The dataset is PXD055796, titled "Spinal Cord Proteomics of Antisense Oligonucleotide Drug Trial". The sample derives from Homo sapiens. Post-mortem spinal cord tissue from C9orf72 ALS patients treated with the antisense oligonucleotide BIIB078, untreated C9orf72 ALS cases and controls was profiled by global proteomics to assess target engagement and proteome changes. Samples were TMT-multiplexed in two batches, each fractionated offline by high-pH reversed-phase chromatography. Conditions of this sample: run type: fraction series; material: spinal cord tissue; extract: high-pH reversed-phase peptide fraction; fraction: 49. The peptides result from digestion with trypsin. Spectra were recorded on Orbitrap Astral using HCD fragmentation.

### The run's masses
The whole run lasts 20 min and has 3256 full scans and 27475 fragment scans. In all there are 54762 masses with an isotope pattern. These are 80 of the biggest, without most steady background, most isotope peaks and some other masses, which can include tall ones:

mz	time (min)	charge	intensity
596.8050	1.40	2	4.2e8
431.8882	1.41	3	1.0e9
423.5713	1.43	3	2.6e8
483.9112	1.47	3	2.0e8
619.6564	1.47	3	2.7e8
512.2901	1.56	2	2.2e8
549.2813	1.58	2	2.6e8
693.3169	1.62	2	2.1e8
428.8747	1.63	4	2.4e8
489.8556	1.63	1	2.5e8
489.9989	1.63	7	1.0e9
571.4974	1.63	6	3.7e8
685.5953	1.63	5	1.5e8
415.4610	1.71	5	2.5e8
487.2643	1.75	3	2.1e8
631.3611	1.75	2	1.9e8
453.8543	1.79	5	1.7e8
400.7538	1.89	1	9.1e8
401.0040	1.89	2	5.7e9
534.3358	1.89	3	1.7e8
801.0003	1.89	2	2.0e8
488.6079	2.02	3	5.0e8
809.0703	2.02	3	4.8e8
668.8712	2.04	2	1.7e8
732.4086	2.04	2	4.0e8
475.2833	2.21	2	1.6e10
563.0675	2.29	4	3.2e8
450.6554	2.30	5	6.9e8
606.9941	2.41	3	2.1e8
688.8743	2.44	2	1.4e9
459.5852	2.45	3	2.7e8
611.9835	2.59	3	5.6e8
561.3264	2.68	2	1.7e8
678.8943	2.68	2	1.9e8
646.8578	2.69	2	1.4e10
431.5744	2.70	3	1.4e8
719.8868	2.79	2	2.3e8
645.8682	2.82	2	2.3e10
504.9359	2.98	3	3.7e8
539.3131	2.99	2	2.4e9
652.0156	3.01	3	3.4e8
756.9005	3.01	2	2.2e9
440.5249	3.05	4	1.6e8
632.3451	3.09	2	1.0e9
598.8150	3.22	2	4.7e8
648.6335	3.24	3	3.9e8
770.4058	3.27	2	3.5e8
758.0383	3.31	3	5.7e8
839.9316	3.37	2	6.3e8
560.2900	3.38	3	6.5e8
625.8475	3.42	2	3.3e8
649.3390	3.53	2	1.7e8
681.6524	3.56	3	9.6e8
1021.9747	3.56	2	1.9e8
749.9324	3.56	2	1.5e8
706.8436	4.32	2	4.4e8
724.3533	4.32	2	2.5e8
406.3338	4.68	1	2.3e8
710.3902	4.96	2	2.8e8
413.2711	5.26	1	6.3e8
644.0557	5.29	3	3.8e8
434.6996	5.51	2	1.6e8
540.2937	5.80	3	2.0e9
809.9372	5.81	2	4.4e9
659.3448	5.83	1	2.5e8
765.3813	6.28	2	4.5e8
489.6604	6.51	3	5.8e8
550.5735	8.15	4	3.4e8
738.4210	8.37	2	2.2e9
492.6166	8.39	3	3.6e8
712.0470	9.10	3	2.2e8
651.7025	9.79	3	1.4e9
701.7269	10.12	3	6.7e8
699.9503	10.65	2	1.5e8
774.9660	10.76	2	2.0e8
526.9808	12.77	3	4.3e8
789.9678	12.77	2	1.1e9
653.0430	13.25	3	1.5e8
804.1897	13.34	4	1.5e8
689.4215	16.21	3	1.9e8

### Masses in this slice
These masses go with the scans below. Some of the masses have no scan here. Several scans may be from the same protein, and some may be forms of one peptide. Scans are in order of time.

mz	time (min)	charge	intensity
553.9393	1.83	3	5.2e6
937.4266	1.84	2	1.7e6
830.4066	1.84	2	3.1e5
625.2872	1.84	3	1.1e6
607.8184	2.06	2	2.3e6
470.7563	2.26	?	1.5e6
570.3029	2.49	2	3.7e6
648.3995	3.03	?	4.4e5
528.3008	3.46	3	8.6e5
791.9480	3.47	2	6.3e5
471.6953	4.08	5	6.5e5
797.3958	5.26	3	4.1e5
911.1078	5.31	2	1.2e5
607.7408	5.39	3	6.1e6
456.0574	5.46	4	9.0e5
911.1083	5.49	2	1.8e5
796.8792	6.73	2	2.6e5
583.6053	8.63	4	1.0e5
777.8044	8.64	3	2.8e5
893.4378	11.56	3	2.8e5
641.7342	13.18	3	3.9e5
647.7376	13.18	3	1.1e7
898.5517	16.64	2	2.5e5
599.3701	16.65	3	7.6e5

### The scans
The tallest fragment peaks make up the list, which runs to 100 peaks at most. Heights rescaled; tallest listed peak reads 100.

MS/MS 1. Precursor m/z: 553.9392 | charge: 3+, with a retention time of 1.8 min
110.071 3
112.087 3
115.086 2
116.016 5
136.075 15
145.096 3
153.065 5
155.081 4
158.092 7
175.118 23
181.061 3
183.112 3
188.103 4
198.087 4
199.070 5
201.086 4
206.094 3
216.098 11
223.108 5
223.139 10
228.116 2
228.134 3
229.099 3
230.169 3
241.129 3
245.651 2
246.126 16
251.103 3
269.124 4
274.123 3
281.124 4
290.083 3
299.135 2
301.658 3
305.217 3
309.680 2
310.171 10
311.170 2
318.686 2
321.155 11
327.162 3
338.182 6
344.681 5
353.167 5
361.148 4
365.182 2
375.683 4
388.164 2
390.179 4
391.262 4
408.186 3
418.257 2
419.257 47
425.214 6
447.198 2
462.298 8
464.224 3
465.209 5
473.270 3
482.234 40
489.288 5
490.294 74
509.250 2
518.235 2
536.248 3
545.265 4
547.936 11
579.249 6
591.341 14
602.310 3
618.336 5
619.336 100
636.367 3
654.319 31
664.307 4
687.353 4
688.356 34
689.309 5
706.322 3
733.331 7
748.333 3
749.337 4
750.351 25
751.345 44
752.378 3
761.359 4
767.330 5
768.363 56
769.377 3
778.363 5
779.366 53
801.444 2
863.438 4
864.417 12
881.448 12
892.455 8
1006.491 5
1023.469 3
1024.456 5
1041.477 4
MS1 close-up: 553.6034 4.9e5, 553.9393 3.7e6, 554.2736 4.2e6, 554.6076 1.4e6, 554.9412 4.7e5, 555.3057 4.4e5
ID: (+304.21)-NAEC(+57.02)INTAGSYR
Probability correct: 0.99
Labelled peaks:
ion	m/z
b(3)+	619.336
b(2)+	490.294
y(7)+	768.363
b(4)+	779.366
b(1)+	419.257
y(4)+	482.234
y(6)+	654.319
y(7)-H2O+	750.351
y(1)+	175.118
internal C(+57.02)I-CO	246.126
Imm-Y	136.075
a(3)+	591.341
y(8)-NH3+	864.417
y(8)+	881.448
y(2)-NH3+	321.155
internal NT	216.098
p-H2O+++	547.936
a(2)+	462.298
b(5)+	892.455
y(1)-NH3+	158.092
y(3)+	425.214
y(2)+	338.182
y(4)-NH3+	465.209
internal SY-CO	223.108
b(6)+	1006.491
y(9)-NH3+	1024.456
internal NT-H2O	198.087
y(9)+	1041.477
b(4)-H2O+	761.359
a(1)+	391.262
internal NT-CO	188.103
internal AE	201.086
y(7)-H2O++	375.683
y(8)-H2O+	863.438
y(5)-NH3+	536.248
y(3)-NH3+	408.186
b(3)-NH3+	602.310
internal C(+57.02)I	274.123
Imm-R-NH3	112.087
y(4)-H2O+	464.224
internal IN	228.134
y(9)-H2O+	1023.469
b(2)-NH3+	473.270
internal SY	251.103
internal EC(+57.02)	290.083
internal C(+57.02)IN	388.164

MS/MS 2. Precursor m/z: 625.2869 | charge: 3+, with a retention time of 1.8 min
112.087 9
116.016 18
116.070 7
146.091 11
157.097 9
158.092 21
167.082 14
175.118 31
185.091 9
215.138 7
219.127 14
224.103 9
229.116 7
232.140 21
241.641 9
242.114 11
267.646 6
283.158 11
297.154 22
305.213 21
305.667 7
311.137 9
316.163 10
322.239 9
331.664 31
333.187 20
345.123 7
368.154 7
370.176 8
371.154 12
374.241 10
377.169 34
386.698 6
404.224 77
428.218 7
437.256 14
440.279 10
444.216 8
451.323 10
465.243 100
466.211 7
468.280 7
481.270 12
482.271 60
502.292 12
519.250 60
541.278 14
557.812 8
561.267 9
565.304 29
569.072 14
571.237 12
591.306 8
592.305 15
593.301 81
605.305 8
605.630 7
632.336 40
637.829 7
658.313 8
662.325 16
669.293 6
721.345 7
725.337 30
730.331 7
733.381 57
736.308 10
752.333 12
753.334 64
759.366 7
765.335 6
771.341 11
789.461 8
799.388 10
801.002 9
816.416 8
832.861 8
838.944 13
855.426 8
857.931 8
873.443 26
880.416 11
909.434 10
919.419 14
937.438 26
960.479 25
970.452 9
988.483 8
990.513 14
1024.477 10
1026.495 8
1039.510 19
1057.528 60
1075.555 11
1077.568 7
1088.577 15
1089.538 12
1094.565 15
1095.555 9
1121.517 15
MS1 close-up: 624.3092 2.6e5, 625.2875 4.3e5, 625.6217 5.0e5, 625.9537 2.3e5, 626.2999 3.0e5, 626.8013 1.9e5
ID: (+304.21)-C(+57.02)QC(+57.02)PSGM(+15.99)TLDATGR
Probability correct: 0.99
Labelled peaks:
ion	m/z
b(1)+	465.243
b(2)+	593.301
y(4)+	404.224
b(3)+	753.334
y(5)+	519.250
y(11)-CH4SO+	1057.528
y(7)+	733.381
y(6)+	632.336
y(1)+	175.118
a(3)+	725.337
a(2)+	565.304
y(9)-CH4SO+	873.443
y(2)+	232.140
intact tag	305.213
y(1)-NH3+	158.092
y(3)+	333.187
y(11)+	1121.517
internal PS-H2O	167.082
internal PSG	242.114
y(8)+	880.416
y(3)-NH3+	316.163
b(3)-NH3+	736.308
y(10)+	1024.477
y(11)++	561.267
internal PS	185.091
internal PS-CO	157.097
internal PSG-H2O	224.103
Imm-R-NH3	112.087
y(8)-CH4SO+	816.416
internal C(+57.02)PS	345.123
internal LD	229.116
internal TL	215.138

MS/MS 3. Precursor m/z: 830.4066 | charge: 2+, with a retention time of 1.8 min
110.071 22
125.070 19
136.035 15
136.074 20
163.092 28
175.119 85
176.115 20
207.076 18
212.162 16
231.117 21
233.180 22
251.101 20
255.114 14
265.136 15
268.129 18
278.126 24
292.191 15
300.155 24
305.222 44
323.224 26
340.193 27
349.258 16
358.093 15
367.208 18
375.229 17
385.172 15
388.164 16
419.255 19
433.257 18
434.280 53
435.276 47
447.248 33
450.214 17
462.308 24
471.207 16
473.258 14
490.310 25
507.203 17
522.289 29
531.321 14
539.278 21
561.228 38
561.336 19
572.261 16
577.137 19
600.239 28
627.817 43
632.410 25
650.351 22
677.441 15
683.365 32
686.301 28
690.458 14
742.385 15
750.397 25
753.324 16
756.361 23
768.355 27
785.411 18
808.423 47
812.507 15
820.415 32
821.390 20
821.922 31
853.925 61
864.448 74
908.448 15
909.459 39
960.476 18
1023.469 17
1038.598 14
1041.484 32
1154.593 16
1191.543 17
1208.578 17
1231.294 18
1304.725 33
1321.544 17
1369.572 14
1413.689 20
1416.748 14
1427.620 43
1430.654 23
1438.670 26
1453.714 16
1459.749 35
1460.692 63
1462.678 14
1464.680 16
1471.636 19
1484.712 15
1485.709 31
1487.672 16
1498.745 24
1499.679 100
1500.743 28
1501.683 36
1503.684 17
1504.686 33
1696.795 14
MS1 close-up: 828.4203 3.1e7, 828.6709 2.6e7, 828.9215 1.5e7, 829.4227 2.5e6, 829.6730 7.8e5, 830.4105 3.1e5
Same neutral mass as scan 1, in a different charge state and at about the same time. Shared peaks include that scan's b(1)+, y(1)+, y(7)+ and y(9)+.
ID: (+304.21)-NAEC(+57.02)INTAGSYR
Probability correct: 0.90
Labelled peaks:
ion	m/z
y(1)+	175.119
y(9)+	1041.484
b(11)+	1485.709
y(7)+	768.355
a(2)+	462.308
p-H2O++	821.390
Imm-Y	136.074
b(1)+	419.255
y(9)-H2O+	1023.469

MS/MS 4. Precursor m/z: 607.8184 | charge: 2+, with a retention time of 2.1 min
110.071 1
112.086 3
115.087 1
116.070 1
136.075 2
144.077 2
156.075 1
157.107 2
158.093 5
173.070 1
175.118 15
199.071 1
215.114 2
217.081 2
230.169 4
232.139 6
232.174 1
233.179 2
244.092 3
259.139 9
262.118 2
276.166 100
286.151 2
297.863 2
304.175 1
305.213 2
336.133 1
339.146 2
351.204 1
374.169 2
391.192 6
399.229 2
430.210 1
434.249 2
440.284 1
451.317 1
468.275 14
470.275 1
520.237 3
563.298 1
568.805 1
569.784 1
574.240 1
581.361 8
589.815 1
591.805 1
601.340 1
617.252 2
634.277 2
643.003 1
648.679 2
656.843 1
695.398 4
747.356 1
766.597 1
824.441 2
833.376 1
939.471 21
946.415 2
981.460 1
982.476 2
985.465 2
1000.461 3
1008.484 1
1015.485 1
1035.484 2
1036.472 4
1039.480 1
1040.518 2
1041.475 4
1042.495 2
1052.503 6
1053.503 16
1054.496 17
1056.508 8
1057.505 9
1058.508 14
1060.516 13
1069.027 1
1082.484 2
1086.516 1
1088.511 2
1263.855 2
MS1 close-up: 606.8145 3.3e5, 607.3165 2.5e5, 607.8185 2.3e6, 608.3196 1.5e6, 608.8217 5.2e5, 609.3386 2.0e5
ID: (+304.21)-YLNEDTR
Probability correct: 0.99
Labelled peaks:
ion	m/z
y(2)+	276.166
b(5)+	939.471
y(1)+	175.118
b(1)+	468.275
y(2)-NH3+	259.139
b(2)+	581.361
y(3)+	391.192
y(1)-NH3+	158.093
b(3)+	695.398
Imm-R-NH3	112.086
y(4)+	520.237
internal NE	244.092
y(1)-H2O+	157.107
intact tag	305.213
y(3)-NH3+	374.169
Imm-Y	136.075
y(5)-NH3+	617.252
b(6)+	1040.518
y(5)+	634.277
b(4)+	824.441
internal DT	217.081
a(1)+	440.284
y(6)+	747.356
internal DT-H2O	199.071

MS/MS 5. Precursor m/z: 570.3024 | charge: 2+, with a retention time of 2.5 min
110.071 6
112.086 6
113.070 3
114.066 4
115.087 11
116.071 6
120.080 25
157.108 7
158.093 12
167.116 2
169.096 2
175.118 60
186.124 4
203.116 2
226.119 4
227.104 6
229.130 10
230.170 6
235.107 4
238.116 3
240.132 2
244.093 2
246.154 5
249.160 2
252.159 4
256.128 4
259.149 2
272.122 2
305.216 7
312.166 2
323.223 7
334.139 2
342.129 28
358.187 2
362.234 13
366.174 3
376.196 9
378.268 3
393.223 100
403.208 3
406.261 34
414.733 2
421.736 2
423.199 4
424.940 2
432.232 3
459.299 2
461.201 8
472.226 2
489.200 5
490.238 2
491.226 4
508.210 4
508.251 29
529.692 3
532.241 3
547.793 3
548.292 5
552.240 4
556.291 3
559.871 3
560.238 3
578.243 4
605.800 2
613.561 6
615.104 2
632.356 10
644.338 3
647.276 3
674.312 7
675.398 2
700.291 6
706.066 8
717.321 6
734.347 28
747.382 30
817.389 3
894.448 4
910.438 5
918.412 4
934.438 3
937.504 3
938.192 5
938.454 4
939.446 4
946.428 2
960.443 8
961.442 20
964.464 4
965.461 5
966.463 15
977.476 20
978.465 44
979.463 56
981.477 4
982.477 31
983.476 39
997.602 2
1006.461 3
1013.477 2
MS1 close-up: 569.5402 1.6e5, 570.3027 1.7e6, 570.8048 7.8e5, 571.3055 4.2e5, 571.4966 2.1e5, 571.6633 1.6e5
ID: (+304.21)-TPEDFAR
Probability correct: 0.95
Labelled peaks:
ion	m/z
y(3)+	393.223
y(1)+	175.118
b(1)+	406.261
b(4)+	747.382
y(4)+	508.251
internal PED	342.129
y(6)+	734.347
Imm-F	120.080
y(1)-NH3+	158.093
y(2)-NH3+	229.130
b(3)+	632.356
y(3)-NH3+	376.196
y(1)-H2O+	157.108
intact tag	305.216
Imm-R-NH3	112.086
y(6)-NH3+	717.321
y(2)+	246.154
y(4)-NH3+	491.226
b(5)+	894.448
a(1)+	378.268
y(4)-H2O+	490.238
internal DFA	334.139

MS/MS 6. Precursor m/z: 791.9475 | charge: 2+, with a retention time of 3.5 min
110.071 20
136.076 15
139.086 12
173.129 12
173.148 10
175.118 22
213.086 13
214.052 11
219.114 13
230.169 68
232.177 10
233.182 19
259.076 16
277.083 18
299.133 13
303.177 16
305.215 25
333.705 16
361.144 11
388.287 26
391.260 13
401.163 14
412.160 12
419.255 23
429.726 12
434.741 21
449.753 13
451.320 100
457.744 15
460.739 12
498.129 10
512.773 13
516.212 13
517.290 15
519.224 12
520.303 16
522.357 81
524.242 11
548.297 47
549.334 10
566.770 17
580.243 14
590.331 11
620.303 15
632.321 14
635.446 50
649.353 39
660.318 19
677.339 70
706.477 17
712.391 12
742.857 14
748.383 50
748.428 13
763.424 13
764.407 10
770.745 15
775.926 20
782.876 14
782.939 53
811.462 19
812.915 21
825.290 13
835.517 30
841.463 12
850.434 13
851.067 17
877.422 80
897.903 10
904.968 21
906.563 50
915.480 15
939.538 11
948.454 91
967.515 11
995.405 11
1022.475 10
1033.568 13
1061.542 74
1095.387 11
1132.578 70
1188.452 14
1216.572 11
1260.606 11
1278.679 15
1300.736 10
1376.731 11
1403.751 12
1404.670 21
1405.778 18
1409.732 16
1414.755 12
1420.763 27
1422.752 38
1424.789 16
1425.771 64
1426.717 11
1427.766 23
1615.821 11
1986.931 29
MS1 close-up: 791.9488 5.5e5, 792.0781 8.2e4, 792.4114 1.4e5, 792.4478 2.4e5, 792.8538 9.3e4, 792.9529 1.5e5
ID: (+304.21)-NEEAEALAK(+304.21)
Probability correct: 0.99
Labelled peaks:
ion	m/z
y(1)+	451.320
b(6)+	948.454
y(2)+	522.357
b(5)+	877.422
b(7)+	1061.542
b(8)+	1132.578
b(3)+	677.339
p-H2O++	782.939
b(4)+	748.383
y(6)+	906.563
y(3)+	635.446
b(2)+	548.297
a(3)+	649.353
y(5)+	835.517
intact tag	305.215
b(1)+	419.255
b(3)-NH3+	660.318
y(4)+	706.477
a(2)+	520.303
internal EAEA	401.163
a(1)+	391.260

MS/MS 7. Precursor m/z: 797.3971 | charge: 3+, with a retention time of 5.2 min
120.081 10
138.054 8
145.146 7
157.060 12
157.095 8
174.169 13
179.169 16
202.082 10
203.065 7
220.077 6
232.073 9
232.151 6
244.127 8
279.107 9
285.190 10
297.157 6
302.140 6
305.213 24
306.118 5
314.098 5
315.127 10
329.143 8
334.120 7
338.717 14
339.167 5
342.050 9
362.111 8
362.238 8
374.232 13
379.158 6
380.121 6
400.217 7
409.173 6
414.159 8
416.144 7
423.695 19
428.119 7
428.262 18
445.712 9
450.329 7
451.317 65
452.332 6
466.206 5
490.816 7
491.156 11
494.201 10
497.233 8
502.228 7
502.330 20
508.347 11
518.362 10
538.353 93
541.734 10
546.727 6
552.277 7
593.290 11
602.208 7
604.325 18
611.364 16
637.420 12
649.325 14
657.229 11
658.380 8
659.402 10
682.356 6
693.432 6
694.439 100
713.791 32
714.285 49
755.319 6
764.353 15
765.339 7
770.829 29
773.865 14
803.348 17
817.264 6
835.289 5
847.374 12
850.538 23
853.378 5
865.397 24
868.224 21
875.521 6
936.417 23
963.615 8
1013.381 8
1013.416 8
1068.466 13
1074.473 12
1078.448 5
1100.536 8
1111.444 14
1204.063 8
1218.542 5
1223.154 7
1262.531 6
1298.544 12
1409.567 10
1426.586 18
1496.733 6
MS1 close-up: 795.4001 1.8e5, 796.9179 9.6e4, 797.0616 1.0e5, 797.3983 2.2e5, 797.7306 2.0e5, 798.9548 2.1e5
ID: (+304.21)-GDN(+0.98)GDTAC(+57.02)SNEIGVGVSK(+304.21) at M+1
Probability correct: 0.75
Labelled peaks:
ion	m/z
y(4)+	694.439
y(2)+	538.353
y(1)+	451.317
intact tag	305.213
b(6)+	865.397
b(7)+	936.417
y(6)+	850.538
b(11)+	1426.586
b(5)+	764.353
y(4)-H2O++	338.717
y(3)+	637.420
b(6)-H2O+	847.374
internal C(+57.02)SNE	491.156
b(11)-NH3+	1409.567
y(7)+	963.615
b(1)+	362.238
internal C(+57.02)SN	362.111
b(8)-H2O+	1078.448

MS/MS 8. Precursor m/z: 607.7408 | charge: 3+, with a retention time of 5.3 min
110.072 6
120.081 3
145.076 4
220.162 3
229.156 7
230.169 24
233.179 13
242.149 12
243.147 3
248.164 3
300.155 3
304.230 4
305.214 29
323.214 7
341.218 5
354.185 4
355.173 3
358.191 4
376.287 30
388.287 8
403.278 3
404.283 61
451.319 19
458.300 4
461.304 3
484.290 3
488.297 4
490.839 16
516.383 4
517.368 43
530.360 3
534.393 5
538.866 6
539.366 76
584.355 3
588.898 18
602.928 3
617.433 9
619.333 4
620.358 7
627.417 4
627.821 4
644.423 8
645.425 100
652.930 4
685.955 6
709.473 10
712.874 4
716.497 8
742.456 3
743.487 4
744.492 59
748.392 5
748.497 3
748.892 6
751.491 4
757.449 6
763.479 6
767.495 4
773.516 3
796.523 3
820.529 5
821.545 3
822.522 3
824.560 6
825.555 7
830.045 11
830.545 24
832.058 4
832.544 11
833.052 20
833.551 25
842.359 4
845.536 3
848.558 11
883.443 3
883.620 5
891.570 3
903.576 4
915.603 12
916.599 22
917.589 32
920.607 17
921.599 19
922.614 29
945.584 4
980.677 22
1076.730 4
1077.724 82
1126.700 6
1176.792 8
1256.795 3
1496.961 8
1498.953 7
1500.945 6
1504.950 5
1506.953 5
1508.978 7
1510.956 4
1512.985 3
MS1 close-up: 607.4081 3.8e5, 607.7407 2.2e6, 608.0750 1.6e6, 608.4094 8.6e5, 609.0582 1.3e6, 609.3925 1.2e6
ID: (+304.21)-VIQVPPK(+304.21)K(+304.21)
Probability correct: 0.99
Labelled peaks:
ion	m/z
b(3)+	645.425
y(4)+	1077.724
y(4)++	539.366
b(1)+	404.283
b(4)+	744.492
b(2)+	517.368
a(1)+	376.287
intact tag	305.214
y(3)+	980.677
y(1)+	451.319
y(5)++	588.898
y(3)++	490.839
internal IQ	242.149
y(7)++	709.473
a(3)+	617.433
a(4)+	716.497
y(5)+	1176.792
b(7)++	685.955
internal IQV	341.218
y(2)+	883.620
y(6)++	652.930
b(3)-H2O+	627.417
internal PK(+304.21)	530.360

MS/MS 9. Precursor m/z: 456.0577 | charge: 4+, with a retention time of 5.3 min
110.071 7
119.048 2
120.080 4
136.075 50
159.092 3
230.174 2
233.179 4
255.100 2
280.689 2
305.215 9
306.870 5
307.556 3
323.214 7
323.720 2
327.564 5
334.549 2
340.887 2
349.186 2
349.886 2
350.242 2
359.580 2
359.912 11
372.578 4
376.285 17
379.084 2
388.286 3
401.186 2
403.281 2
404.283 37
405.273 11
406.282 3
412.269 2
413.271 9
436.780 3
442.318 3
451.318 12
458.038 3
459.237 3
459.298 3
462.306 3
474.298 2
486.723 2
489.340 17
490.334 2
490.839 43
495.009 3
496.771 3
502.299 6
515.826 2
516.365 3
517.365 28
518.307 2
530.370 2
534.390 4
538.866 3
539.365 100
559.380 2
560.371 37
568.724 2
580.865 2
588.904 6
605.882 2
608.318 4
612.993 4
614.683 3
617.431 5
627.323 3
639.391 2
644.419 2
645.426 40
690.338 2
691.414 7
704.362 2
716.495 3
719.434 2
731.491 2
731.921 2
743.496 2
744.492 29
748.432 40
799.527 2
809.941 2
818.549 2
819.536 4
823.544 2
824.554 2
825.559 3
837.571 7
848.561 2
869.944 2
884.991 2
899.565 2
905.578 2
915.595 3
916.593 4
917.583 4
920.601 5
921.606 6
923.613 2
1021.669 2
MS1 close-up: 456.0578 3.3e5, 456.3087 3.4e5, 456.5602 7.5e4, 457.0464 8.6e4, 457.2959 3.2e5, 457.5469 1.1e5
The same neutral mass as scan 8, at another charge and at about the same time. Shared peaks include scan 8's b(1)+, b(2)+, b(3)+, b(4)+, y(1)+, y(3)++, y(4)++ and y(5)++.
ID: (+304.21)-VIQVPPK(+304.21)K(+304.21)
Probability correct: 0.99
Labelled peaks:
ion	m/z
y(4)++	539.365
y(3)++	490.839
b(3)+	645.426
b(1)+	404.283
b(4)+	744.492
b(2)+	517.365
a(1)+	376.285
y(1)+	451.318
y(4)+++	359.912
intact tag	305.215
y(5)++	588.904
y(3)+++	327.564
a(3)+	617.431
y(2)++	442.318
a(4)+	716.495
y(6)-NH3++	644.419
b(5)-H2O+ isotope	824.554
b(5)-H2O+	823.544

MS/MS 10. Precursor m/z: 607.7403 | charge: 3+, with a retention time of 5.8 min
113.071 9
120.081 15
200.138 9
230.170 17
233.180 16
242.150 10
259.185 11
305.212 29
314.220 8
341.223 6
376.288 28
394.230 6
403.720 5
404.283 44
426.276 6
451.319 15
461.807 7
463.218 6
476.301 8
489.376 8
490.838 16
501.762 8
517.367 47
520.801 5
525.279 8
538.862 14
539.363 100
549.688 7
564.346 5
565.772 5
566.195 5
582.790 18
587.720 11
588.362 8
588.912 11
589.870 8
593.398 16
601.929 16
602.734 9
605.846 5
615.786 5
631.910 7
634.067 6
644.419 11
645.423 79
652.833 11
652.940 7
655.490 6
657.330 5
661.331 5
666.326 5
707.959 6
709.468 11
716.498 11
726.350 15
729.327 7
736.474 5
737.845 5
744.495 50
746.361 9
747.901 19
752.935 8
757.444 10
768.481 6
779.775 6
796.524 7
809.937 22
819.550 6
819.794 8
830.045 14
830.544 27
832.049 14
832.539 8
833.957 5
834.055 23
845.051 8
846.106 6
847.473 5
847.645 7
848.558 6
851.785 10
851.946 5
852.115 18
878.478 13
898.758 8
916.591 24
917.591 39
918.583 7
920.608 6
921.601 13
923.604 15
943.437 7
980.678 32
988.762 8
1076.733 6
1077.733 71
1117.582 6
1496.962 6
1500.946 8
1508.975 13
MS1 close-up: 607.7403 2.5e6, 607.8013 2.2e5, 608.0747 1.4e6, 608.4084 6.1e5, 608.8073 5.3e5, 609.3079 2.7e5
The same precursor as scan 8. Recurring here: that scan's y(1)+, y(3)+, y(3)++, y(4)+, y(4)++, y(5)++, y(6)++ and y(7)++.
ID: (+304.21)-VIQVPPK(+304.21)K(+304.21)
Probability correct: 0.99
Labelled peaks:
ion	m/z
y(4)++	539.363
b(3)+	645.423
y(4)+	1077.733
b(4)+	744.495
b(2)+	517.367
b(1)+	404.283
y(3)+	980.678
intact tag	305.212
a(1)+	376.288
y(3)++	490.838
y(1)+	451.319
y(5)++	588.912
y(6)-NH3++	644.419
a(4)+	716.498
y(7)++	709.468
a(2)+	489.376
y(6)++	652.940

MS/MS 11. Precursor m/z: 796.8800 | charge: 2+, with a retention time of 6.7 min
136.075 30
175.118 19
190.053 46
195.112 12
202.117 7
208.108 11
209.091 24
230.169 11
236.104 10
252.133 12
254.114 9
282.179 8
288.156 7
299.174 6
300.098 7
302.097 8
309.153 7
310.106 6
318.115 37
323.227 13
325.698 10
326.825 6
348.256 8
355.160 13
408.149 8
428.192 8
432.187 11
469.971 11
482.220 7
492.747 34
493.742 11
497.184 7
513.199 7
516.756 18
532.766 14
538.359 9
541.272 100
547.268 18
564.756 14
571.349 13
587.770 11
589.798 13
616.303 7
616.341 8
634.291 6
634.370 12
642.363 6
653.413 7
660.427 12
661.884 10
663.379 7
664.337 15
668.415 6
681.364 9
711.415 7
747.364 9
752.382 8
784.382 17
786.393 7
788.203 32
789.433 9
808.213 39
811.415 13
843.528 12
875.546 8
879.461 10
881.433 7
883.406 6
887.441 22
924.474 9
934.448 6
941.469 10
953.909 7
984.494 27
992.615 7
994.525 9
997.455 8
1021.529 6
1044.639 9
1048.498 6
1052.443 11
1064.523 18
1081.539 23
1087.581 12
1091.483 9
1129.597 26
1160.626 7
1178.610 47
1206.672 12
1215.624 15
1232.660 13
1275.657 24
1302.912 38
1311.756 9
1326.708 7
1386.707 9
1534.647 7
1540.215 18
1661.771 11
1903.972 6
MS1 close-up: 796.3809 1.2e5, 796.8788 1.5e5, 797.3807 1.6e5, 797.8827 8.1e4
ID: (+42.01)-M(+15.99)QPPPPGPLGDC(+57.02)LR
Probability correct: 0.99
Labelled peaks:
ion	m/z
y(10)++	541.272
y(11)+	1178.610
b(1)+	190.053
b(2)+	318.115
y(9)++	492.747
y(9)+	984.494
y(12)+	1275.657
y(10)+	1081.539
y(8)+	887.441
y(1)+	175.118
y(10)-NH3+	1064.523
y(10)-NH3++	532.766
y(11)++	589.798
internal PPG	252.133
b(2)-CH4SO+	254.114
y(13)-NH3+	1386.707
b(2)-H2O+	300.098

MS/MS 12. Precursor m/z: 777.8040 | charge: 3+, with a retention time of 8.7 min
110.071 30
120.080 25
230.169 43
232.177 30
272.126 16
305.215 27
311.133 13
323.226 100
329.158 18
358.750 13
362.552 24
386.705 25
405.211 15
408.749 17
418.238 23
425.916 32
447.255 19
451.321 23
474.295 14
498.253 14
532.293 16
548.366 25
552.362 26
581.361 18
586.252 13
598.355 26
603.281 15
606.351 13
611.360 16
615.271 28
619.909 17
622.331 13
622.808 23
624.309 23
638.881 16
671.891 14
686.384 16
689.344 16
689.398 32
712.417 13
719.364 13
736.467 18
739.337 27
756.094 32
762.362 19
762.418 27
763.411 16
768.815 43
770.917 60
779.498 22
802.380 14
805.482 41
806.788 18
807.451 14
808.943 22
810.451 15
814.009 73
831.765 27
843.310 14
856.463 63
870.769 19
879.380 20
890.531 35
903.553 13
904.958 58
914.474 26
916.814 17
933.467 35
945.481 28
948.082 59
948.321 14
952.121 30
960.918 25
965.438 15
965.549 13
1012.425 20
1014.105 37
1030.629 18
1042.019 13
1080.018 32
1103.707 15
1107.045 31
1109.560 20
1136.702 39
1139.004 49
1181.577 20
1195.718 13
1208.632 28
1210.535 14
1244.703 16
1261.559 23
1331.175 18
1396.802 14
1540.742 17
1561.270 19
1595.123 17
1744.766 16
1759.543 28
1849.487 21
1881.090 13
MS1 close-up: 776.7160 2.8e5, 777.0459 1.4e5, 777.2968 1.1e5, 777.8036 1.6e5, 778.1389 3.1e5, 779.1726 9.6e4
ID: (+304.21)-GQC(+57.02)IK(+304.21)PLFGAVTK(+304.21)
Probability correct: 0.90
Labelled peaks:
ion	m/z
b(9)++	805.482
y(8)+	1136.702
b(11)++	890.531
intact tag	305.215
b(5)++	598.355
y(2)+	552.362
Imm-F	120.080
y(1)+	451.321
y(5)+	779.498
b(4)+	763.411
a(3)+	622.331
b(12)+	1881.090
b(5)+	1195.718

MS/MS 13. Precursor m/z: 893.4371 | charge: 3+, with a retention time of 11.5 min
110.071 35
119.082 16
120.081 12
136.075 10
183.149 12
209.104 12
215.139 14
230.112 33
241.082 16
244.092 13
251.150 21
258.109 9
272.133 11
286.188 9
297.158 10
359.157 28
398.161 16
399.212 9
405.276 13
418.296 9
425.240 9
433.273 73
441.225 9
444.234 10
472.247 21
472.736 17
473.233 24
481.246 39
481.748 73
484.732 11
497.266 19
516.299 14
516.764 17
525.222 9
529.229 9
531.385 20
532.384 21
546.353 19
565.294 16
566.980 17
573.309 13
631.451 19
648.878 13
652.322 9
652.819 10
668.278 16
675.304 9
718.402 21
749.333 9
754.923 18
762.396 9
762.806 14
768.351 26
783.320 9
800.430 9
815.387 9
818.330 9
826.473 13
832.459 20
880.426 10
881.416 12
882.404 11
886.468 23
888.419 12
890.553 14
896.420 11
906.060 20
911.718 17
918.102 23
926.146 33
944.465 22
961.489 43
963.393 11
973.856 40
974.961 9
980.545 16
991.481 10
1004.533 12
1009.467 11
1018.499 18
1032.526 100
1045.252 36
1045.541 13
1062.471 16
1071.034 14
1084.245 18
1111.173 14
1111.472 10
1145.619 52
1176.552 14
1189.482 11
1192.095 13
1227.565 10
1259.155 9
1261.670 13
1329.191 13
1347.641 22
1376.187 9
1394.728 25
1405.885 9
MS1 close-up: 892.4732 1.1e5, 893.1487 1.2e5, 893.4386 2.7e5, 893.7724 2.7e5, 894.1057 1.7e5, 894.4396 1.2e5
ID: (+304.21)-QLGDNEAITQEIVGC(+57.02)AHLENY
Probability correct: 0.99
Labelled peaks:
ion	m/z
b(7)+	1032.526
b(1)+	433.273
b(8)+	1145.619
b(6)+	961.489
Imm-H	110.071
internal TQE	359.157
b(6)-NH3+	944.465
b(4)+	718.402
b(5)+	832.459
b(2)+	546.353
y(9)+	1062.471
b(17)++	1071.034
b(19)++	1192.095
a(1)+	405.276
a(7)+	1004.533
y(8)+	963.393
Imm-Y	136.075
y(14)-NH3++	815.387
y(5)+	675.304

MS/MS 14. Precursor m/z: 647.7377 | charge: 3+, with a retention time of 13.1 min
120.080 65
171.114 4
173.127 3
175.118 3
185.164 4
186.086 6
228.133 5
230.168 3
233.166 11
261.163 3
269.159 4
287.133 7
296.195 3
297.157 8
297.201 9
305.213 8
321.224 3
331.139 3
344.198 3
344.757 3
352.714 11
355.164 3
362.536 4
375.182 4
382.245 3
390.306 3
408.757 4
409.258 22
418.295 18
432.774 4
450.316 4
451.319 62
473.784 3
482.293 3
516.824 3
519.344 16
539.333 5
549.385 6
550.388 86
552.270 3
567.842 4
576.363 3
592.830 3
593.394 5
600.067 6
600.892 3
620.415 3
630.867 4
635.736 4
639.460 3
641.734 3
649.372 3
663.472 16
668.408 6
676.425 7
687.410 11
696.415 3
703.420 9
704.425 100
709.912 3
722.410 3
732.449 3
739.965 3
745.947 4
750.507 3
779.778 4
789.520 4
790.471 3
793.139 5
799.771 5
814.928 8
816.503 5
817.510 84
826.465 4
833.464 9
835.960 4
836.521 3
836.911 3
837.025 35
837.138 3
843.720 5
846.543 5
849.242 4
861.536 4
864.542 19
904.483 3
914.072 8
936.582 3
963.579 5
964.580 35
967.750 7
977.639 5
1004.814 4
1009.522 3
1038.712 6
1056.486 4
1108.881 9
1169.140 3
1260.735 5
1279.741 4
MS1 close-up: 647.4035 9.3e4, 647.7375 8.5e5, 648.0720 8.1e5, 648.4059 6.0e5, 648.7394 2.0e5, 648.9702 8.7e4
ID: (+304.21)-LTGQLFLGGSIVK(+304.21)
Probability correct: 0.99
Labelled peaks:
ion	m/z
b(4)+	704.425
y(2)+	550.388
b(5)+	817.510
Imm-F	120.080
y(1)+	451.319
b(6)+	964.580
y(6)+	864.542
b(1)+	418.295
b(2)+	519.344
y(3)+	663.472
b(4)-NH3+	687.410
y(11)-NH3++	703.420
intact tag	305.213
a(4)+	676.425
internal TGQ	287.133
internal GQ	186.086
y(6)-H2O+	846.543
internal LGG	228.133
b(10)-H2O+	1260.735
y(7)+	977.639
internal LG	171.114
y(5)-H2O+	789.520
y(6)++	432.774
b(3)+	576.363
a(6)+	936.582
p-H2O+++	641.734
y(4)+	750.507
a(1)+	390.306

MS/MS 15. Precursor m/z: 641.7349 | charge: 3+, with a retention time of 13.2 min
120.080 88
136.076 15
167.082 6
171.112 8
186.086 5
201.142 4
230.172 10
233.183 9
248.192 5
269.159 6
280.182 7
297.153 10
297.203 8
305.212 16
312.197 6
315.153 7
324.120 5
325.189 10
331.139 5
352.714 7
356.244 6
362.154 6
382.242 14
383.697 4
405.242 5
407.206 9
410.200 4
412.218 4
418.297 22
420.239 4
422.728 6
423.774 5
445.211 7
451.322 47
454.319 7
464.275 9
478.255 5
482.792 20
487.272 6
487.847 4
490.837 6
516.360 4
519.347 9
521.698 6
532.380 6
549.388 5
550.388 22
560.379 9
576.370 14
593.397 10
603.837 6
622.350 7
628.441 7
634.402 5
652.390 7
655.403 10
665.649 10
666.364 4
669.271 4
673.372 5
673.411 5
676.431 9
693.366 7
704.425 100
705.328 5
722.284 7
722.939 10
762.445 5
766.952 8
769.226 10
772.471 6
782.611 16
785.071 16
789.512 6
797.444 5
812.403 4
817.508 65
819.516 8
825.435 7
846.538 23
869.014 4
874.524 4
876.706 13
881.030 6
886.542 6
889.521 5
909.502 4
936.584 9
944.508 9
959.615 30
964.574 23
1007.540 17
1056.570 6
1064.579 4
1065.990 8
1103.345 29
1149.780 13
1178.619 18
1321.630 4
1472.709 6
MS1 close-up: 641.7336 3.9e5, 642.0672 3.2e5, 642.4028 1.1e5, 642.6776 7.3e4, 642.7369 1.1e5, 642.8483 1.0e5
Against scan 14, the neutral mass is about 18.01 Da lighter. Recurring here: that scan's b(1)+, b(2)+, b(3)+, b(4)+, b(5)+, b(6)+, y(1)+ and y(2)+. Shifted by that mass, divided by the ion's charge: scan 14's y(6)+ to 846.538, y(6)++ to 423.774, y(7)+ to 959.615.
ID: (+304.21)-LTGQLFLGGS(-18.01)IVK(+304.21)
Probability correct: 0.85
Labelled peaks:
ion	m/z
b(4)+	704.425
Imm-F	120.080
b(5)+	817.508
y(1)+	451.322
y(7)+	959.615
y(6)+	846.538
b(6)+	964.574
y(2)+	550.388
b(1)+	418.297
intact tag	305.212
b(3)+	576.370
internal LGGS(-18.01)	297.153
a(6)+	936.584
b(2)+	519.347
a(4)+	676.431
y(2)-H2O+	532.380
y(5)+	789.512
y(6)++	423.774

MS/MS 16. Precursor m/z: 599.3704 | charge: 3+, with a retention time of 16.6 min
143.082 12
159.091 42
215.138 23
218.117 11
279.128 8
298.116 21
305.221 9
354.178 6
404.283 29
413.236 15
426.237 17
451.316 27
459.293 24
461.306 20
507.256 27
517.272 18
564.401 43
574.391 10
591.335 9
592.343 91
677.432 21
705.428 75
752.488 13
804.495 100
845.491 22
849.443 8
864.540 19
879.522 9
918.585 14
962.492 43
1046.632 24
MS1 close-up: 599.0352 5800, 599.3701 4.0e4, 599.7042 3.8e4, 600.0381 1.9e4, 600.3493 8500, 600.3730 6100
ID: (+304.21)-VMGLVLEWIK(+304.21)
Probability correct: 0.99
Labelled peaks:
ion	m/z
b(5)+	804.495
b(3)+	592.343
b(4)+	705.428
y(2)+	564.401
Imm-W	159.091
b(1)+	404.283
y(1)+	451.316
b(7)+	1046.632
a(4)+	677.432
y(4)+	879.522

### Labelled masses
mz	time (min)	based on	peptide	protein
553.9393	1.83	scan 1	(+304.21)-NAEC(+57.02)INTAGSYR	FBN1
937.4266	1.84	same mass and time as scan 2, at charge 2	(+304.21)-C(+57.02)QC(+57.02)PSGM(+15.99)TLDATGR	FBN1
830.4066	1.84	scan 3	(+304.21)-NAEC(+57.02)INTAGSYR	FBN1
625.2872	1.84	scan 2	(+304.21)-C(+57.02)QC(+57.02)PSGM(+15.99)TLDATGR	FBN1
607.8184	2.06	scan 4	(+304.21)-YLNEDTR	FBN1
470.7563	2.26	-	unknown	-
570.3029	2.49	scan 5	(+304.21)-TPEDFAR	VTA1
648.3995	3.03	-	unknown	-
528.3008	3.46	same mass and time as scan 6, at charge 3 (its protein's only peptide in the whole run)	(+304.21)-NEEAEALAK(+304.21)	RAB23 (rests on one peptide)
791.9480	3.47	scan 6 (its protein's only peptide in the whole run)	(+304.21)-NEEAEALAK(+304.21)	RAB23 (rests on one peptide)
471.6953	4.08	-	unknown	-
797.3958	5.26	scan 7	(+304.21)-GDN(+0.98)GDTAC(+57.02)SNEIGVGVSK(+304.21) at M+1 (uncertain)	FBN1, if the peptide is right
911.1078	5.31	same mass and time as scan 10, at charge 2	(+304.21)-VIQVPPK(+304.21)K(+304.21)	SELENBP1
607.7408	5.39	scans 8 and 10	(+304.21)-VIQVPPK(+304.21)K(+304.21)	SELENBP1
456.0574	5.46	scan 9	(+304.21)-VIQVPPK(+304.21)K(+304.21)	SELENBP1
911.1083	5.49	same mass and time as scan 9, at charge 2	(+304.21)-VIQVPPK(+304.21)K(+304.21)	SELENBP1
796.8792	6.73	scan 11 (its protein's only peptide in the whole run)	(+42.01)-M(+15.99)QPPPPGPLGDC(+57.02)LR	TMEM120A (rests on one peptide)
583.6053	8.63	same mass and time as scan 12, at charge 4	(+304.21)-GQC(+57.02)IK(+304.21)PLFGAVTK(+304.21)	FBN1
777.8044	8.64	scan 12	(+304.21)-GQC(+57.02)IK(+304.21)PLFGAVTK(+304.21)	FBN1
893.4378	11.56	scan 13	(+304.21)-QLGDNEAITQEIVGC(+57.02)AHLENY	VTA1
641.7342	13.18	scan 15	(+304.21)-LTGQLFLGGS(-18.01)IVK(+304.21)	SELENBP1
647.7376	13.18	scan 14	(+304.21)-LTGQLFLGGSIVK(+304.21)	SELENBP1
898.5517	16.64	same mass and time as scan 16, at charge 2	(+304.21)-VMGLVLEWIK(+304.21)	PSAT1
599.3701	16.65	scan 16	(+304.21)-VMGLVLEWIK(+304.21)	PSAT1

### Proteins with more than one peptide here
- Scans 1, 2, 3, 4 and 12: 4 peptides of Fibrillin-1 (FBN1, P35555). These scans cover residues 668-680, 935-948, 1638-1644 and 1821-1832 of its 2871 residues. Scan 7 may belong here too.
- Scans 5 and 13: 2 peptides of Vacuolar protein sorting-associated protein VTA1 homolog (VTA1, Q9NP79). These scans cover residues 73-93 and 265-271 of its 307 residues.
- Scans 8, 9, 10, 14 and 15: 2 peptides of Methanethiol oxidase (SELENBP1, Q13228). These scans cover residues 290-297 and 345-357 of its 472 residues.